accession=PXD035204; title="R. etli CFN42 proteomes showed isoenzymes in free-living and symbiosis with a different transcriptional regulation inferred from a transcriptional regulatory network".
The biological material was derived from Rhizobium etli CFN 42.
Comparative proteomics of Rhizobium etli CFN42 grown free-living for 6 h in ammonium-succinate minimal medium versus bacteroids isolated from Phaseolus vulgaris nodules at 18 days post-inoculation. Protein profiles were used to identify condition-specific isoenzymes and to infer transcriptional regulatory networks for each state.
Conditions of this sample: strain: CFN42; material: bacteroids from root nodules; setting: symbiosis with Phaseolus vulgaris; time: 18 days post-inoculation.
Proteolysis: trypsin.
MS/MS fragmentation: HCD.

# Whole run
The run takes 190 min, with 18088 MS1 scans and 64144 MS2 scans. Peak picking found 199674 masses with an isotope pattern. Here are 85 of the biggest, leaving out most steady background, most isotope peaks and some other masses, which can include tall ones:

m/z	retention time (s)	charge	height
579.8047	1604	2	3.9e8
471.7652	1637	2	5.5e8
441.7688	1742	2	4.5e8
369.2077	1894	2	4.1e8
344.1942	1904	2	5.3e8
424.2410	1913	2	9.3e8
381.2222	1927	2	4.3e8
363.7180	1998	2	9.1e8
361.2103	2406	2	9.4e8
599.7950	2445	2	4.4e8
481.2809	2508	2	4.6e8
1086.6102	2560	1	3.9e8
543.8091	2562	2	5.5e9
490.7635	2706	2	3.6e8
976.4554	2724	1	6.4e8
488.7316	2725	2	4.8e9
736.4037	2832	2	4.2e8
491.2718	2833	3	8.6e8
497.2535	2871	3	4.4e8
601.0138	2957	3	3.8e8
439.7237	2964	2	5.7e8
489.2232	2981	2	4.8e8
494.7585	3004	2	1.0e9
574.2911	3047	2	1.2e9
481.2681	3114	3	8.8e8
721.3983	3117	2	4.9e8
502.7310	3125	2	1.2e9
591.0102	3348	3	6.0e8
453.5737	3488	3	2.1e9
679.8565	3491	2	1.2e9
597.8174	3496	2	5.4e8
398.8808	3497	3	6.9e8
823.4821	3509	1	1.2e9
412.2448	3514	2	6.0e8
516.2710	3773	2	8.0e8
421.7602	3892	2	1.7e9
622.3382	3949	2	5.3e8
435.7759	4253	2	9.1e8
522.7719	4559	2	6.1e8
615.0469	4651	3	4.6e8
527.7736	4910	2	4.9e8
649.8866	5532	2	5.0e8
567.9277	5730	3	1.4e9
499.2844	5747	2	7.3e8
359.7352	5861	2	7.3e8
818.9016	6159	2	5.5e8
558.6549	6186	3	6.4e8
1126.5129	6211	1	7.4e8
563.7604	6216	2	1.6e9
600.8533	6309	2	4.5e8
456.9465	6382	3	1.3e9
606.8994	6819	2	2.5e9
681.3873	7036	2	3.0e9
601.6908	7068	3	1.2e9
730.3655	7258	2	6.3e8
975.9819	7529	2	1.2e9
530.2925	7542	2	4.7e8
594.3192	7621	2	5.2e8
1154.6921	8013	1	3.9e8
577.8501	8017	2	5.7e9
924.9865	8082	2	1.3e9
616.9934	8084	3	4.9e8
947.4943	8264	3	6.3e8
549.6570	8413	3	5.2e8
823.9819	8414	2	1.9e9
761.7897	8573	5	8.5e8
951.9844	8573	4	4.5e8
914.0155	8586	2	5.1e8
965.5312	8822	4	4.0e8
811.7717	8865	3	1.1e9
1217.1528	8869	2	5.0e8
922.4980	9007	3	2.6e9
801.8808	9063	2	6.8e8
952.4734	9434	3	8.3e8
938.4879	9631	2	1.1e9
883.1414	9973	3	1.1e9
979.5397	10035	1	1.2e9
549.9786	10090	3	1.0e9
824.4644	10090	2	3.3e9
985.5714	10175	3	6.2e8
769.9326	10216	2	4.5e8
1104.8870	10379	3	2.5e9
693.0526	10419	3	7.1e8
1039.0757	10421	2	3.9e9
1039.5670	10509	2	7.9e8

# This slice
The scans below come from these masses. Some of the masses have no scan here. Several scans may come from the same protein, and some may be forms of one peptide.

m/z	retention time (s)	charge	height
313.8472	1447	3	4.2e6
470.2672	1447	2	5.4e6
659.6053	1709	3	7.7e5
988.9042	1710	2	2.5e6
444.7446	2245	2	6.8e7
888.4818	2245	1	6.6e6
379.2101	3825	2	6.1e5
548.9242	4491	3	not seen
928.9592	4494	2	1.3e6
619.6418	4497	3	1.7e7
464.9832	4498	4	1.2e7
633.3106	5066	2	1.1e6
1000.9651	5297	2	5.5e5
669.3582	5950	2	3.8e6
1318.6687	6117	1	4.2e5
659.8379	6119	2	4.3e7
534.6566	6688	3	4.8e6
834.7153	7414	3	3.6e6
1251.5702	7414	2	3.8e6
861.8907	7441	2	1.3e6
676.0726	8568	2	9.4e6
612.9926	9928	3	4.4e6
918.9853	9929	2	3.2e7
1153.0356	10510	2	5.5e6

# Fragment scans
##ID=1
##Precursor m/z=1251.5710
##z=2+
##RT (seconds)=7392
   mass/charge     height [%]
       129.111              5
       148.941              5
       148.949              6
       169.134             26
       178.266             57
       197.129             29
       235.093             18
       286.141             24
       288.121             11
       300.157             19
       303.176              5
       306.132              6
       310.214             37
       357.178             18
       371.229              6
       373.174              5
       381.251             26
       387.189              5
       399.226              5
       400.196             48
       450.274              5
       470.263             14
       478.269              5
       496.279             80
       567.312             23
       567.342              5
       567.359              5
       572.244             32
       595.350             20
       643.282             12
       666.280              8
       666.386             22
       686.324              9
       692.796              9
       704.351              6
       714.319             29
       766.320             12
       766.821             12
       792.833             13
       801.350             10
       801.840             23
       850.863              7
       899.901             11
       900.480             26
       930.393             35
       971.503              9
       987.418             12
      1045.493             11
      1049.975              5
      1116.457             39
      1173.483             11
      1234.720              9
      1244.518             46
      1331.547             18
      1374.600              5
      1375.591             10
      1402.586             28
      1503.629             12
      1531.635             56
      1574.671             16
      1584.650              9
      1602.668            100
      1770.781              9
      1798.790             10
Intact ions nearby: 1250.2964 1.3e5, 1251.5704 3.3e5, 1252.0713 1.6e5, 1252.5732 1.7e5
Shortlist:
#1 RGADGDAASEGEGASAEAPVLADVASE | very strong
Identified fragments: 169.134 PV-CO internal | 197.129 PV internal | 235.093 y2 | 286.141 ADV internal | 288.121 y3-H2O | 300.157 LAD internal | 306.132 y3 | 310.214 PVL internal | 357.178 ADVA internal | 373.174 DVAS internal | 381.251 APVL internal | 387.189 y4-H2O | 399.226 VLAD internal | 400.196 b4 | 496.279 PVLAD internal | 572.244 b6 | 595.350 PVLADV internal | 643.282 b7 | 666.280 b15^2 | 686.324 a8 | 692.796 b16-H2O^2 | 704.351 y7 | 714.319 b8 | 766.320 b17^2 | 766.821 b17^2 13C | 792.833 b18-H2O^2 | 801.350 b9 | 801.840 b18^2 | 899.901 b20^2 | 900.480 y9 | 930.393 b10 | 971.503 y10 | 987.418 b11 | 1116.457 b12 | 1173.483 b13 | 1244.518 b14 | 1331.547 b15 | 1374.600 a16 | 1402.586 b16 | 1503.629 a17 | 1531.635 b17 | 1574.671 a18 | 1584.650 b18-H2O | 1602.668 b18 | 1798.790 b20

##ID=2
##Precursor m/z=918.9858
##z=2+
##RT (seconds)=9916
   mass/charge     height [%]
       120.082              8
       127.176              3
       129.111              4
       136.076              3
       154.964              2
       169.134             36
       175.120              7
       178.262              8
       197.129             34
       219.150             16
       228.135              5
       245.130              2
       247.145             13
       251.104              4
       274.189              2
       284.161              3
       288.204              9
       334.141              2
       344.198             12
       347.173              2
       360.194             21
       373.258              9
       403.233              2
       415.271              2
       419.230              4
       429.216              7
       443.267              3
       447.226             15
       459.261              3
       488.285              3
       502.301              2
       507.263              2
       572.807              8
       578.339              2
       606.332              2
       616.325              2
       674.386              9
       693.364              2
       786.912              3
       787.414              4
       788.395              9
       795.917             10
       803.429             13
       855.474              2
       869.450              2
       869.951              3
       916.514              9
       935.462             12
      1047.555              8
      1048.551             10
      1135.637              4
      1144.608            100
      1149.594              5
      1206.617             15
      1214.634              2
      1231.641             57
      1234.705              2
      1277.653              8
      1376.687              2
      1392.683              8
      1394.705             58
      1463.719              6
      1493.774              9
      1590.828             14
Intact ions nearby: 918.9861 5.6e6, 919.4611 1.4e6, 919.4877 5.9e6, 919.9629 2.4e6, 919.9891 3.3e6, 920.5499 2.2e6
Shortlist:
#1 VFPVYSPMIESVDVVR | very strong
Identified fragments: 120.082 imm(F) | 136.076 imm(Y) | 169.134 PV-CO internal | 175.120 y1 | 197.129 PV internal | 219.150 a2 | 245.130 FP internal | 247.145 b2 | 251.104 YS internal | 274.189 y2 | 344.198 b3 | 360.194 PVY internal | 373.258 y3 | 415.271 a4 | 429.216 SPMI internal | 443.267 b4 | 447.226 PVYS internal | 488.285 y4 | 507.263 FPVY internal | 572.807 y10^2 | 578.339 a5 | 606.332 b5 | 616.325 y11^2 | 674.386 y6 | 693.364 b6 | 786.912 y14-H2O^2 | 787.414 y14-H2O^2 13C | 795.917 y14^2 | 803.429 y7 | 869.450 y15^2 | 869.951 y15^2 13C | 916.514 y8 | 1047.555 y9 | 1048.551 y9 13C | 1144.608 y10 | 1231.641 y11 | 1376.687 y12-H2O | 1394.705 y12 | 1493.774 y13 | 1590.828 y14

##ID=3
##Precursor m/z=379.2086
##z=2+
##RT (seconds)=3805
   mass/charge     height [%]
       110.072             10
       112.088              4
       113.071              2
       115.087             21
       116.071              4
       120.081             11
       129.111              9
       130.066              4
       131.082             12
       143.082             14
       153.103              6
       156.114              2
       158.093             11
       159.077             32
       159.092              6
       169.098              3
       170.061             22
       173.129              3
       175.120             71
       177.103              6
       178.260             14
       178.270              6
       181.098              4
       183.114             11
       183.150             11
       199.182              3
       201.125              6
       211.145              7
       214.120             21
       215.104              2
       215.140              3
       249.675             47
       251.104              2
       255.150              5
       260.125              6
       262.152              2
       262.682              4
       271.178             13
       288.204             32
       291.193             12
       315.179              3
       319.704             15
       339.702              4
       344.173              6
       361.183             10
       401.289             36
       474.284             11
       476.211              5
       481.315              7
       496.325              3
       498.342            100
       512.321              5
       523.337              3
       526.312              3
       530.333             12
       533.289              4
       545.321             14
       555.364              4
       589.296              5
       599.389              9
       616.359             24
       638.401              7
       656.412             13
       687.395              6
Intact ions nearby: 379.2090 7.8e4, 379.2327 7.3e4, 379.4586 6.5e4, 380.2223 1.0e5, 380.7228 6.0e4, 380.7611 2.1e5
Shortlist: no reliable match

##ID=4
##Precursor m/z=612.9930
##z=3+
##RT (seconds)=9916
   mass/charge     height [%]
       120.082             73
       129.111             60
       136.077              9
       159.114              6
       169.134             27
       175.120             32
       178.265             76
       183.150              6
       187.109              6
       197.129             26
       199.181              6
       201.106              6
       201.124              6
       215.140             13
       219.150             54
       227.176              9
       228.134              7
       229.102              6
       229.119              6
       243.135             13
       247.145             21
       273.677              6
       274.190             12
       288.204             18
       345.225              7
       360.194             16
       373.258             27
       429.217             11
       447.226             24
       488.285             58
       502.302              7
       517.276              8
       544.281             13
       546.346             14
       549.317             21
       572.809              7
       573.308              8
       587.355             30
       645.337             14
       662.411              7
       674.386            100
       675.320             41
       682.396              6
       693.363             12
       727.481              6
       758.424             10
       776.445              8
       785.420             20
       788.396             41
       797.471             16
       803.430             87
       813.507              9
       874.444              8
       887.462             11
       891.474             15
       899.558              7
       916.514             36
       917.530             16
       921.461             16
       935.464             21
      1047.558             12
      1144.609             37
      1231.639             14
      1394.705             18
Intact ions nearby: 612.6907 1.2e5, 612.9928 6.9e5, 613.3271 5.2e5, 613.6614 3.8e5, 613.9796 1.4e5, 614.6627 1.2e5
Same neutral mass as scan 2, in a different charge state and at about the same time. The peaks in common include scan 2's y6, y7, y8, y9, y10, y10^2, y11 and y12.
Shortlist:
#1 VFPVYSPMIESVDVVR | very strong
Identified fragments: 120.082 imm(F) | 136.077 imm(Y) | 159.114 SV-CO internal | 169.134 PV-CO internal | 175.120 y1 | 187.109 SV internal | 197.129 PV internal | 201.106 PM-CO internal | 215.140 IE-CO internal | 219.150 a2 | 229.102 PM internal | 243.135 IE internal | 247.145 b2 | 274.190 y2 | 360.194 PVY internal | 373.258 y3 | 429.217 SPMI internal | 447.226 PVYS internal | 488.285 y4 | 544.281 PVYSP internal | 572.809 y10^2 | 573.308 y10^2 13C | 587.355 y5 | 674.386 y6 | 675.320 PVYSPM internal | 693.363 b6 | 785.420 y7-H2O | 803.430 y7 | 916.514 y8 | 921.461 b8 | 1047.558 y9 | 1144.609 y10 | 1231.639 y11 | 1394.705 y12

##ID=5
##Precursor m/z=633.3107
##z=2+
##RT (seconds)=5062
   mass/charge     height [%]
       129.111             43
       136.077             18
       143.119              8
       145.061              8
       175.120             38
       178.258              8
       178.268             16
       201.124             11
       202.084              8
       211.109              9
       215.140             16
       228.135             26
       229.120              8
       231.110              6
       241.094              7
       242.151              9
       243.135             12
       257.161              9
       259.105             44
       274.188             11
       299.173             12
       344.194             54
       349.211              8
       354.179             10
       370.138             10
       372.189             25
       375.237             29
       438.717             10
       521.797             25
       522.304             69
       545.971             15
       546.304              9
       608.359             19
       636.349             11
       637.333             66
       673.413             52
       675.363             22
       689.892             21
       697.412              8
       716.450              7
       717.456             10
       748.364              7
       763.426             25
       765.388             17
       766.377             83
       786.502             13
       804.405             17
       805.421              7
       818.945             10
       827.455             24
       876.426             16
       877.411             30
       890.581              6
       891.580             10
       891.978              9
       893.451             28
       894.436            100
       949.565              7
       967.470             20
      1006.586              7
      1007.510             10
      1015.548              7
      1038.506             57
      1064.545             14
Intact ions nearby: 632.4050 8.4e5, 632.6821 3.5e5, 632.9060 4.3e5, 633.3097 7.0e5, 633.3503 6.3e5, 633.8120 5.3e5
Shortlist:
#1 SGGGLQEN[Deamidated]FTVR | very strong
Identified fragments: 145.061 b2 | 175.120 y1 | 201.124 TV internal | 202.084 b3 | 228.135 GGL internal | 231.110 a4 | 241.094 b4-H2O | 242.151 LQ internal | 257.161 y2-NH3 | 259.105 b4 | 274.188 y2 | 299.173 GLQ internal | 344.194 a5 | 354.179 b5-H2O | 372.189 b5 | 375.237 y3 | 438.717 y7-H2O^2 | 522.304 y4 | 637.333 y5 | 748.364 y6-H2O | 766.377 y6 | 876.426 y7-H2O | 877.411 y7-NH3 | 894.436 y7 | 1064.545 y9

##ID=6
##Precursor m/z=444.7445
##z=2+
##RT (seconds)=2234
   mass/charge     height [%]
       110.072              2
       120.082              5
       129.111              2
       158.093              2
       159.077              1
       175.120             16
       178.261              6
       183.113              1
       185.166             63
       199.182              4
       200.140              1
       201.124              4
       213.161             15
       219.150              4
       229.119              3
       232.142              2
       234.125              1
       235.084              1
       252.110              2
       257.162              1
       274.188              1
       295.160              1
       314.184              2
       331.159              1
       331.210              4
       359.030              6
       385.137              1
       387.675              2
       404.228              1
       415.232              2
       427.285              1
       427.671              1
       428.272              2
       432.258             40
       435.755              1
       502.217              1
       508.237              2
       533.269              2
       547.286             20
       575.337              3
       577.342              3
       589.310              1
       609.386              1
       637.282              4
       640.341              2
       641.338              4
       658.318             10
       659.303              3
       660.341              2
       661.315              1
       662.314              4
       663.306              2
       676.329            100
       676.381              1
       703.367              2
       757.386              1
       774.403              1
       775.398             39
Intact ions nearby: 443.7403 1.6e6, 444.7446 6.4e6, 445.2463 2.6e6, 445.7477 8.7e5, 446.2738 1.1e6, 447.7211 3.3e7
Shortlist:
#1 IVEDTGVR | very strong
Identified fragments: 158.093 y1-NH3 | 159.077 TG internal | 175.120 y1 | 185.166 a2 | 201.124 VE-CO internal | 213.161 b2 | 229.119 VE internal | 257.162 y2-NH3 | 274.188 y2 | 314.184 y3-NH3 | 331.210 y3 | 415.232 y4-NH3 | 432.258 y4 | 547.286 y5 | 658.318 y6-H2O | 659.303 y6-NH3 | 676.329 y6 | 757.386 y7-H2O | 775.398 y7

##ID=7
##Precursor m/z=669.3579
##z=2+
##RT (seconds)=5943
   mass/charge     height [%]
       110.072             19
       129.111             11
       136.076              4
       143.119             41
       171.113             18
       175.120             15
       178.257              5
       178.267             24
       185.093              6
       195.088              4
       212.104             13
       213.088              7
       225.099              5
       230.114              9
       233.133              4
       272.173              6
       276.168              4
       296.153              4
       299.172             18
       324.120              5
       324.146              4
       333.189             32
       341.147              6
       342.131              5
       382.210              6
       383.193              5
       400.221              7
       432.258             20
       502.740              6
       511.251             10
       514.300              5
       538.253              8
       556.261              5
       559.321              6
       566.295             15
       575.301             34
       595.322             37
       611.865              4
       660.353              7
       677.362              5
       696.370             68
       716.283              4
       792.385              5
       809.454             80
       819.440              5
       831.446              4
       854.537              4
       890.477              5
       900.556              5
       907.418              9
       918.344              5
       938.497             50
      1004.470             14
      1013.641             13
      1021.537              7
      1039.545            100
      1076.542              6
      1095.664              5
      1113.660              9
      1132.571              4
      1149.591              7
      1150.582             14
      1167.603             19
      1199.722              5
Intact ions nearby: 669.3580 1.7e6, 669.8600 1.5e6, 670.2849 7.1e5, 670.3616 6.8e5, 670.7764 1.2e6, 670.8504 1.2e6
Shortlist:
#1 GIQTELTYVGTR | very strong
Identified fragments: 136.076 imm(Y) | 143.119 a2 | 171.113 b2 | 175.120 y1 | 212.104 QT-H2O internal | 230.114 QT internal | 276.168 y2 | 299.172 b3 | 333.189 y3 | 382.210 b4-H2O | 383.193 b4-NH3 | 400.221 b4 | 432.258 y4 | 511.251 b5-H2O | 575.301 y10-H2O^2 | 595.322 y5 | 660.353 precursor-H2O^2 | 696.370 y6 | 809.454 y7 | 938.497 y8 | 1021.537 y9-H2O | 1039.545 y9 | 1149.591 y10-H2O | 1150.582 y10-NH3 | 1167.603 y10

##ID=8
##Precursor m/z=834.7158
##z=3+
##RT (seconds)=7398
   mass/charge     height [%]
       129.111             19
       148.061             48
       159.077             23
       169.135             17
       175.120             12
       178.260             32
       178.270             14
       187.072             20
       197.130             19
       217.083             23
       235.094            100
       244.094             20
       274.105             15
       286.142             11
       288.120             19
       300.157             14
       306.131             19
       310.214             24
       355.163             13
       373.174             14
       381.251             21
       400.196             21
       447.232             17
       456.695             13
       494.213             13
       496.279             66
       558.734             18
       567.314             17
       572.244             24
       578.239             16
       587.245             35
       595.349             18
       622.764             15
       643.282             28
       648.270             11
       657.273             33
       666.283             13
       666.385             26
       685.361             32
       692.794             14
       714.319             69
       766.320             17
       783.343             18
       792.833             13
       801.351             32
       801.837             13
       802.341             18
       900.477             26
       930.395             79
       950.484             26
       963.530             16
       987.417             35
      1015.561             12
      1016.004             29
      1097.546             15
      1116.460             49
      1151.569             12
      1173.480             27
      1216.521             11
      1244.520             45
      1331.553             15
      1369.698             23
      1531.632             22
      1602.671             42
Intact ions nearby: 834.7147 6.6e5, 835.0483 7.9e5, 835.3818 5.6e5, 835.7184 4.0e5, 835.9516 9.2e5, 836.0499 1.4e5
Same neutral mass as scan 1, at another charge and at about the same time. Recurring here: that scan's b15^2, b17, b17^2, b18, b18^2, y2, y3 and y9.
Shortlist:
#1 RGADGDAASEGEGASAEAPVLADVASE | very strong
Identified fragments: 148.061 y1 | 159.077 AS internal | 169.135 PV-CO internal | 187.072 AD internal | 197.130 PV internal | 217.083 y2-H2O | 235.094 y2 | 244.094 GAD internal | 274.105 SEG internal | 286.142 ADV internal | 288.120 y3-H2O | 300.157 LAD internal | 306.131 y3 | 310.214 PVL internal | 373.174 DVAS internal | 381.251 APVL internal | 400.196 b4 | 456.695 b10-H2O^2 | 494.213 b11^2 | 496.279 PVLAD internal | 558.734 b12^2 | 572.244 b6 | 578.239 b13-H2O^2 | 587.245 b13^2 | 595.349 PVLADV internal | 622.764 b14^2 | 643.282 b7 | 657.273 b15-H2O^2 | 666.283 b15^2 | 692.794 b16-H2O^2 | 714.319 b8 | 766.320 b17^2 | 783.343 b9-H2O | 792.833 b18-H2O^2 | 801.351 b9 | 801.837 b18^2 | 802.341 b18^2 13C | 900.477 y9 | 930.395 b10 | 987.417 b11 | 1116.460 b12 | 1173.480 b13 | 1216.521 a14 | 1244.520 b14 | 1331.553 b15 | 1531.632 b17 | 1602.671 b18

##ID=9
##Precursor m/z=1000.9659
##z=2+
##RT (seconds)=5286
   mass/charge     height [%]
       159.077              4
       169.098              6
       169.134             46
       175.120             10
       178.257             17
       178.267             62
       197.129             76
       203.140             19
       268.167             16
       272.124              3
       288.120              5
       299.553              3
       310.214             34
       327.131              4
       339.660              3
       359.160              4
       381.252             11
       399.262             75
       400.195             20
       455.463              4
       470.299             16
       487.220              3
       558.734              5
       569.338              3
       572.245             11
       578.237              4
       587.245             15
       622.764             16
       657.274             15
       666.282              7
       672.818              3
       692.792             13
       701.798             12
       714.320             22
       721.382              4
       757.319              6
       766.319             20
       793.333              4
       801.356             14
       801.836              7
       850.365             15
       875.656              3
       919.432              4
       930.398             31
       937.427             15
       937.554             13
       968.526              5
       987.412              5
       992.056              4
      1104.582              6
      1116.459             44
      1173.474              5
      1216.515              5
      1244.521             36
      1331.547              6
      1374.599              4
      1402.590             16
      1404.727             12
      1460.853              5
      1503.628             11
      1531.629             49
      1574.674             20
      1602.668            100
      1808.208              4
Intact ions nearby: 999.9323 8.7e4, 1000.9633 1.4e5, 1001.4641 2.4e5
Against scan 8, the neutral mass is about 501.21 Da lighter. The peaks in common include that scan's b14, b14^2, b15, b15^2, b17, b17^2, b18 and b18^2. Moved by the same mass: scan 8's y9 to 399.262 (y4 here).
Shortlist:
#1 RGADGDAASEGEGASAEAPVLA | very strong
Identified fragments: 159.077 AS internal | 169.098 AP internal | 169.134 PV-CO internal | 197.129 PV internal | 203.140 y2 | 268.167 APV internal | 272.124 AEA internal | 288.120 ASE internal | 310.214 PVL internal | 359.160 AASE internal | 381.252 y4-H2O | 399.262 y4 | 400.195 b4 | 470.299 y5 | 558.734 b12^2 | 572.245 b6 | 578.237 b13-H2O^2 | 587.245 b13^2 | 622.764 b14^2 | 657.274 b15-H2O^2 | 666.282 b15^2 | 692.792 b16-H2O^2 | 701.798 b16^2 | 714.320 b8 | 757.319 b17-H2O^2 | 766.319 b17^2 | 801.356 b9 | 801.836 b18^2 | 850.365 b19^2 | 930.398 b10 | 987.412 b11 | 1116.459 b12 | 1173.474 b13 | 1244.521 b14 | 1331.547 b15 | 1374.599 a16 | 1402.590 b16 | 1503.628 a17 | 1531.629 b17 | 1574.674 a18 | 1602.668 b18

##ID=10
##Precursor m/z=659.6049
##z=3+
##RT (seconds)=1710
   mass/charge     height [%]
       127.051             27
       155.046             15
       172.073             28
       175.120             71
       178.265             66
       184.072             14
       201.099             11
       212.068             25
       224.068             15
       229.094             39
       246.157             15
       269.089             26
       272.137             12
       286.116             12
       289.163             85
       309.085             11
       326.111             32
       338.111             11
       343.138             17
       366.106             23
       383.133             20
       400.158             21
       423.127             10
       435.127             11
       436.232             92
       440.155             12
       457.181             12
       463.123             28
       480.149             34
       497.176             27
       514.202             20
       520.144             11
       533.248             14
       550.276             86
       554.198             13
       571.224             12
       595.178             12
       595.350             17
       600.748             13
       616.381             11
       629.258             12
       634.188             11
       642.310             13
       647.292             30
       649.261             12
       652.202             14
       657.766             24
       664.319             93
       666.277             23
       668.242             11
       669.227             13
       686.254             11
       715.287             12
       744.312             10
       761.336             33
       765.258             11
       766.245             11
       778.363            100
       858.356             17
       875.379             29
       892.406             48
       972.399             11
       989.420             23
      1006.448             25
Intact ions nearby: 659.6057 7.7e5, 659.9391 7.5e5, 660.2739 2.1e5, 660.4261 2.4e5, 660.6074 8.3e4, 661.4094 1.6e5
Shortlist:
#1 GNNNNN[Deamidated]GGGGNNNNNNFNR | strong
Identified fragments: 155.046 b2-NH3 | 172.073 b2 | 175.120 y1 | 201.099 NN-CO internal | 229.094 NN internal | 269.089 b3-NH3 | 272.137 y2-NH3 | 286.116 b3 | 289.163 y2 | 343.138 NNN internal | 383.133 b4-NH3 | 400.158 b4 | 436.232 y3 | 457.181 NNNN internal | 497.176 b5-NH3 | 514.202 b5 | 533.248 y4-NH3 | 550.276 y4 | 647.292 y5-NH3 | 664.319 y5 | 666.277 y13-NH3^2 | 668.242 b7-H2O | 669.227 b7-NH3 | 686.254 b7 | 761.336 y6-NH3 | 778.363 y6 | 875.379 y7-NH3 | 892.406 y7 | 989.420 y8-NH3 | 1006.448 y8

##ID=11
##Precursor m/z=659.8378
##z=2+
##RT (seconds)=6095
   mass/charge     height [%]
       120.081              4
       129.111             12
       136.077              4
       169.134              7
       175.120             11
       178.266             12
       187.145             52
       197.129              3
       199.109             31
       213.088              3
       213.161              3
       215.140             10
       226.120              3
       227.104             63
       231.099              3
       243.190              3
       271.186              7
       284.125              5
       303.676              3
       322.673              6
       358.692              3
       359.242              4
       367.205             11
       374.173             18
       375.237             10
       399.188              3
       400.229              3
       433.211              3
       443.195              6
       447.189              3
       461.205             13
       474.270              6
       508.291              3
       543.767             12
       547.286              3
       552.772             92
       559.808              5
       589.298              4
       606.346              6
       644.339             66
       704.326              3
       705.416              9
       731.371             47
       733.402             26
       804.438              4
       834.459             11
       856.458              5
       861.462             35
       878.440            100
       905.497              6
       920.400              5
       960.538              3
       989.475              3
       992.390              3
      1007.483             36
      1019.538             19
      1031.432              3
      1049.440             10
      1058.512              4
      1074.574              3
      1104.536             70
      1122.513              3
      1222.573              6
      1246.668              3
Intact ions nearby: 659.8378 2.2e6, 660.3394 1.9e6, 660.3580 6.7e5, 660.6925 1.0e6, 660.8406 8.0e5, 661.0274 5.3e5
Shortlist:
#1 TLPEFSPGDTVR | very strong
Identified fragments: 120.081 imm(F) | 175.120 y1 | 187.145 a2 | 197.129 b2-H2O | 199.109 PE-CO internal | 215.140 b2 | 227.104 PE internal | 322.673 y6^2 | 374.173 PEF internal | 375.237 y3 | 461.205 PEFS internal | 543.767 y10-H2O^2 | 547.286 y5 | 552.772 y10^2 | 644.339 y6 | 731.371 y7 | 878.440 y8 | 989.475 y9-H2O | 1007.483 y9 | 1104.536 y10

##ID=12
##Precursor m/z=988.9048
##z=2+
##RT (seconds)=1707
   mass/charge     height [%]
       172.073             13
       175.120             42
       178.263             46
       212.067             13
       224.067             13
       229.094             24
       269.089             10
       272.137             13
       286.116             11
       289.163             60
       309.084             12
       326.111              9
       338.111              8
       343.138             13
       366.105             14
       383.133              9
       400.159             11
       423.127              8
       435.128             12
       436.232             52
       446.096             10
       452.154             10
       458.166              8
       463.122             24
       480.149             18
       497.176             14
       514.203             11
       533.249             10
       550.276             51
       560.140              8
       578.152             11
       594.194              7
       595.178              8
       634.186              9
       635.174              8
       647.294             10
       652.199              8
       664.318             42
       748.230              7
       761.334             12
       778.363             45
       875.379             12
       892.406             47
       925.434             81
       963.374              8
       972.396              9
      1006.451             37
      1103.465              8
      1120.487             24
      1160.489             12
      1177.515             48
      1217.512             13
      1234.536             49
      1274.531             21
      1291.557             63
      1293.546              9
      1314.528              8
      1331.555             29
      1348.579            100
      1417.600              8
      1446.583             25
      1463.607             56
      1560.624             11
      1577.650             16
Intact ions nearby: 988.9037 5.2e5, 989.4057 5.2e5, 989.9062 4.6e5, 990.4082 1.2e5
The same neutral mass as scan 10, at another charge and at about the same time. Recurring here: that scan's y1, y2, y3, y4, y5, y6, y7 and y8.
Shortlist:
#1 GNNNNN[Deamidated]GGGGNNNNNNFNR | very strong
Identified fragments: 172.073 b2 | 175.120 y1 | 229.094 NN internal | 269.089 b3-NH3 | 272.137 y2-NH3 | 286.116 b3 | 289.163 y2 | 343.138 NNN internal | 383.133 b4-NH3 | 400.159 b4 | 436.232 y3 | 458.166 NNNN[Deamidated] internal | 497.176 b5-NH3 | 514.203 b5 | 533.249 y4-NH3 | 550.276 y4 | 647.294 y5-NH3 | 664.318 y5 | 761.334 y6-NH3 | 778.363 y6 | 875.379 y7-NH3 | 892.406 y7 | 1006.451 y8 | 1103.465 y9-NH3 | 1120.487 y9 | 1160.489 y10-NH3 | 1177.515 y10 | 1217.512 y11-NH3 | 1234.536 y11 | 1274.531 y12-NH3 | 1291.557 y12 | 1331.555 y13-NH3 | 1348.579 y13 | 1446.583 y14-NH3 | 1463.607 y14 | 1560.624 y15-NH3 | 1577.650 y15

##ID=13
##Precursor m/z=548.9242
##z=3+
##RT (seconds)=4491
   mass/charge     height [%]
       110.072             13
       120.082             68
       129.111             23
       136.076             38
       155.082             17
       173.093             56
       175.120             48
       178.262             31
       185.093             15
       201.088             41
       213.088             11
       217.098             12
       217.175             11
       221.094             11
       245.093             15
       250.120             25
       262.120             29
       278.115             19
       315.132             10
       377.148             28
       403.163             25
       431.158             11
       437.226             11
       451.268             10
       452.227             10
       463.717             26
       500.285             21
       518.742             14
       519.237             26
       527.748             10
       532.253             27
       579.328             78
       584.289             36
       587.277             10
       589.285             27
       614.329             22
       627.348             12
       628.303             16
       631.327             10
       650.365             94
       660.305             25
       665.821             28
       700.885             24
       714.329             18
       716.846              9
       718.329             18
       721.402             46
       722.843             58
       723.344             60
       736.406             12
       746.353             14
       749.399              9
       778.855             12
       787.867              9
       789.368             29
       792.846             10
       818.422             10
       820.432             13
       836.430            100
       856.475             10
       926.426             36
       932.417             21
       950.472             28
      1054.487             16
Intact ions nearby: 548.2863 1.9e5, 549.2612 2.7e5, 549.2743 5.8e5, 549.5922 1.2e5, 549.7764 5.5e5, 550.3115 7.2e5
Shortlist:
#1 AENYLQHAEHYNR | very strong
Identified fragments: 110.072 imm(H) | 136.076 imm(Y) | 173.093 a2 | 175.120 y1 | 201.088 b2 | 315.132 b3 | 452.227 y3 | 463.717 y7^2 | 518.742 y8-H2O^2 | 519.237 y8-NH3^2 | 527.748 y8^2 | 584.289 y9^2 | 589.285 y4 | 665.821 y10^2 | 714.329 y11-NH3^2 | 718.329 y5 | 722.843 y11^2 | 723.344 y11^2 13C | 778.855 y12-NH3^2 | 789.368 y6 | 926.426 y7 | 1054.487 y8

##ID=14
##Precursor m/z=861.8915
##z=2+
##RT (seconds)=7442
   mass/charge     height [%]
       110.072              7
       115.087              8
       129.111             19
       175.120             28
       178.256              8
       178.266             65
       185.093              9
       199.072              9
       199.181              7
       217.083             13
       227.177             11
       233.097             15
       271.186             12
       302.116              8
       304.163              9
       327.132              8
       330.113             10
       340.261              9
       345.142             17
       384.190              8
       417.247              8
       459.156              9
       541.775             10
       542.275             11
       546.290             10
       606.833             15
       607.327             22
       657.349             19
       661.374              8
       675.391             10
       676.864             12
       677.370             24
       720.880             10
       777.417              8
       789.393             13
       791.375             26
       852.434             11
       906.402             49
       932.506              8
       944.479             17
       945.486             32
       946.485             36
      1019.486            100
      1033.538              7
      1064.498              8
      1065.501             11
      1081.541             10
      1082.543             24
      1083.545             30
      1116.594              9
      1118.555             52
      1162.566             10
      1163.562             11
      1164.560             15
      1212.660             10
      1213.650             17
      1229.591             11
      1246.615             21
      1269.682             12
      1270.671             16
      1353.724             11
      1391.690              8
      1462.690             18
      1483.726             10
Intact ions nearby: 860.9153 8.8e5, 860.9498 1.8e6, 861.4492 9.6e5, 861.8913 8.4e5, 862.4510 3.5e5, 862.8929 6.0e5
Shortlist:
#1 EMSEQVLDNMEIER | very strong
Identified fragments: 175.120 y1 | 233.097 a2 | 304.163 y2 | 327.132 SEQ-H2O internal | 330.113 b3-H2O | 345.142 SEQ internal | 417.247 y3 | 459.156 b4-H2O | 546.290 y4 | 791.375 y6 | 906.402 y7 | 1019.486 y8 | 1118.555 y9 | 1229.591 y10-NH3 | 1246.615 y10 | 1462.690 y12

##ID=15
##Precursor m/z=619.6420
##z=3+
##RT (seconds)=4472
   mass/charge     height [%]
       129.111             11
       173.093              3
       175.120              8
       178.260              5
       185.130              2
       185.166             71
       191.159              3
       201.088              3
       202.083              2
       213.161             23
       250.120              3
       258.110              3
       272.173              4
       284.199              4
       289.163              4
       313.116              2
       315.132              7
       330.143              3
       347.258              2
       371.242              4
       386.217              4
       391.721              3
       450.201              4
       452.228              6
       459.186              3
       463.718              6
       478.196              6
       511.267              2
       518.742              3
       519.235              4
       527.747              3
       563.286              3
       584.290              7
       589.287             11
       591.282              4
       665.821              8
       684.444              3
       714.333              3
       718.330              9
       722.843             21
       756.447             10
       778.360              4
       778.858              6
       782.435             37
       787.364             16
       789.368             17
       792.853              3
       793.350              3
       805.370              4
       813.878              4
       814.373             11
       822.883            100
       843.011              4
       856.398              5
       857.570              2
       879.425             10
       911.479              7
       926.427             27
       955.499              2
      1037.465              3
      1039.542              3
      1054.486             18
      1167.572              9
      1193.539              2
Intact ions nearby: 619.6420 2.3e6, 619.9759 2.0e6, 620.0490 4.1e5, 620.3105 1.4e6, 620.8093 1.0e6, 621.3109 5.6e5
Compared with scan 13, the neutral mass is about 212.15 Da heavier. The peaks in common include that scan's y6, y7, y7^2, y8, y8^2, y9^2, y10^2 and y11^2.
Shortlist:
#1 VIAENYLQHAEHYNR | very strong
Identified fragments: 173.093 AE-CO internal | 175.120 y1 | 185.130 IA internal | 185.166 a2 | 201.088 AE internal | 213.161 b2 | 284.199 b3 | 289.163 y2 | 315.132 AEN internal | 452.228 y3 | 463.718 y7^2 | 478.196 AENY internal | 518.742 y8-H2O^2 | 519.235 y8-NH3^2 | 527.747 y8^2 | 584.290 y9^2 | 589.287 y4 | 665.821 y10^2 | 714.333 y11-NH3^2 | 718.330 y5 | 722.843 y11^2 | 778.360 y12-H2O^2 | 778.858 y12-NH3^2 | 787.364 y12^2 | 789.368 y6 | 813.878 y13-H2O^2 | 814.373 y13-NH3^2 | 822.883 y13^2 | 879.425 y14^2 | 926.427 y7 | 1037.465 y8-NH3 | 1054.486 y8 | 1167.572 y9

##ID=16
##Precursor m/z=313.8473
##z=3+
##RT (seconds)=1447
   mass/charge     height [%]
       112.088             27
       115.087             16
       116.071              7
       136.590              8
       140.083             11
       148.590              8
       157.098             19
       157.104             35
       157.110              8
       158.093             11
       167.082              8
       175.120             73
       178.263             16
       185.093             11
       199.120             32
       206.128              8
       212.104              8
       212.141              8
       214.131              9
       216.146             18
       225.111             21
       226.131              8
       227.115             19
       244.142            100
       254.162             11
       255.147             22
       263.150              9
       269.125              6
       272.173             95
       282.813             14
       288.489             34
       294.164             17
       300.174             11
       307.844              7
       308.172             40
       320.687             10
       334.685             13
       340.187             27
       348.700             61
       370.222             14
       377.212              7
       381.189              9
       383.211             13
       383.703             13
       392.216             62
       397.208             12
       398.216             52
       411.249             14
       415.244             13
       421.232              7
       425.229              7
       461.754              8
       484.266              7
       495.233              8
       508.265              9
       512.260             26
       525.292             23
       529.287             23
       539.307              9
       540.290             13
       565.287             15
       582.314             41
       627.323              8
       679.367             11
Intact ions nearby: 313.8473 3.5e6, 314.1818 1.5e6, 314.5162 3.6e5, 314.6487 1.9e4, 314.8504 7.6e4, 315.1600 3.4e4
Shortlist:
#1 RSPGNRPR | very strong
Identified fragments: 112.088 imm(R-NH3) | 136.590 y2^2 | 157.098 SP-CO internal | 157.110 y1-H2O | 158.093 y1-NH3 | 167.082 SP-H2O internal | 175.120 y1 | 185.093 SP internal | 206.128 y3-NH3^2 | 216.146 a2 | 226.131 b2-H2O | 227.115 b2-NH3 | 244.142 b2 | 254.162 y2-H2O | 255.147 y2-NH3 | 263.150 y4-NH3^2 | 269.125 PGN internal | 272.173 y2 | 300.174 y5^2 | 307.844 precursor-H2O^3 | 308.172 precursor-NH3^3 | 334.685 b6^2 | 340.187 y6-NH3^2 | 348.700 y6^2 | 370.222 a4 | 381.189 b4-NH3 | 383.211 b7^2 | 383.703 y7-NH3^2 | 392.216 y7^2 | 398.216 b4 | 411.249 y3-NH3 | 425.229 PGNR internal | 484.266 a5 | 495.233 b5-NH3 | 512.260 b5 | 525.292 y4-NH3 | 582.314 y5-NH3 | 679.367 y6-NH3

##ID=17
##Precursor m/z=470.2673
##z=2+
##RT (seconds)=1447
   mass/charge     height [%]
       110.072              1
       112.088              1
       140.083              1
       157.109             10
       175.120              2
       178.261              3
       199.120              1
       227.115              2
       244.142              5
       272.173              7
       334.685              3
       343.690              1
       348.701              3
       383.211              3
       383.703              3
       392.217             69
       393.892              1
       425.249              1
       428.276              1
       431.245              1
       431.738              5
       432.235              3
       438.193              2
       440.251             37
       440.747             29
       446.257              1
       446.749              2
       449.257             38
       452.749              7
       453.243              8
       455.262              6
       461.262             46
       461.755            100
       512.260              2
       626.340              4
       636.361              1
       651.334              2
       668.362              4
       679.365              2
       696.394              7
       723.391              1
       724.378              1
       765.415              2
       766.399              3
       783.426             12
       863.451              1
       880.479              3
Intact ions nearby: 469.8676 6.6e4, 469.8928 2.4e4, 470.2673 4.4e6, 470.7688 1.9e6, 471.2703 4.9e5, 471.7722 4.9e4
The same neutral mass as scan 16, in a different charge state and at about the same time. Recurring here: that scan's b2, b5, b6^2, b7^2, y1, y2, y6^2 and y7^2.
Shortlist:
#1 RSPGNRPR | very strong
Identified fragments: 112.088 imm(R-NH3) | 157.109 y1-H2O | 175.120 y1 | 227.115 b2-NH3 | 244.142 b2 | 272.173 y2 | 334.685 b6^2 | 348.701 y6^2 | 383.211 b7^2 | 383.703 y7-NH3^2 | 392.217 y7^2 | 428.276 y3 | 461.262 precursor-H2O^2 | 461.755 precursor-NH3^2 | 512.260 b5 | 651.334 b6-NH3 | 668.362 b6 | 679.365 y6-NH3 | 696.394 y6 | 765.415 b7 | 766.399 y7-NH3 | 783.426 y7

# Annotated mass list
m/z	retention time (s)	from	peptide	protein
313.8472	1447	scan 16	RSPGNRPR	Hypothetical conserved protein (Q2K3T3)
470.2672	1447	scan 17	RSPGNRPR	Hypothetical conserved protein (Q2K3T3)
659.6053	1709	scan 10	GNNNNN[Deamidated]GGGGNNNNNNFNR	Hypothetical conserved protein (Q2K3T3)
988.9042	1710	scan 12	GNNNNN[Deamidated]GGGGNNNNNNFNR	Hypothetical conserved protein (Q2K3T3)
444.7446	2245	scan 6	IVEDTGVR	rplS
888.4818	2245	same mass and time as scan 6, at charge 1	IVEDTGVR	rplS
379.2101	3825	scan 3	no label	-
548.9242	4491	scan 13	AENYLQHAEHYNR	Hypothetical conserved protein (Q2K3T3)
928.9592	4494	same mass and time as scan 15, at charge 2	VIAENYLQHAEHYNR	Hypothetical conserved protein (Q2K3T3)
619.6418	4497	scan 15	VIAENYLQHAEHYNR	Hypothetical conserved protein (Q2K3T3)
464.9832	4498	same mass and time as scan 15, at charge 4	VIAENYLQHAEHYNR	Hypothetical conserved protein (Q2K3T3)
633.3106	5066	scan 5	SGGGLQEN[Deamidated]FTVR	rplS
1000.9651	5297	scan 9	RGADGDAASEGEGASAEAPVLA	Hypothetical conserved protein (Q2K3T3)
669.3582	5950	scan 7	GIQTELTYVGTR	lepA
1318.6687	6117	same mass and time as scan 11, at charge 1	TLPEFSPGDTVR	rplS
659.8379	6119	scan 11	TLPEFSPGDTVR	rplS
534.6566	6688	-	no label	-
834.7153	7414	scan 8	RGADGDAASEGEGASAEAPVLADVASE	Hypothetical conserved protein (Q2K3T3)
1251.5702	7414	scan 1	RGADGDAASEGEGASAEAPVLADVASE	Hypothetical conserved protein (Q2K3T3)
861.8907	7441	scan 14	EMSEQVLDNMEIER	lepA
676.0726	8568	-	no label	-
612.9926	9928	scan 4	VFPVYSPMIESVDVVR	rplS
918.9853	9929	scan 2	VFPVYSPMIESVDVVR	rplS
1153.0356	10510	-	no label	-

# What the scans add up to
- Scans 1, 8, 9, 10, 12, 13, 15, 16 and 17: 6 peptides of Hypothetical conserved protein (RHE_CH03754, Q2K3T3). These scans cover residues 14-32, 76-90, 205-212 and 216-242 of its 242 residues.
- Scans 2, 4, 5, 6 and 11: 4 peptides of Large ribosomal subunit protein bL19 (rplS, Q2K379). These scans cover residues 20-31, 55-66, 77-92 and 114-121 of its 178 residues.
- Scans 7 and 14: 2 peptides of Elongation factor 4 (lepA, Q2KDL5). These scans cover residues 46-59 and 440-451 of its 610 residues.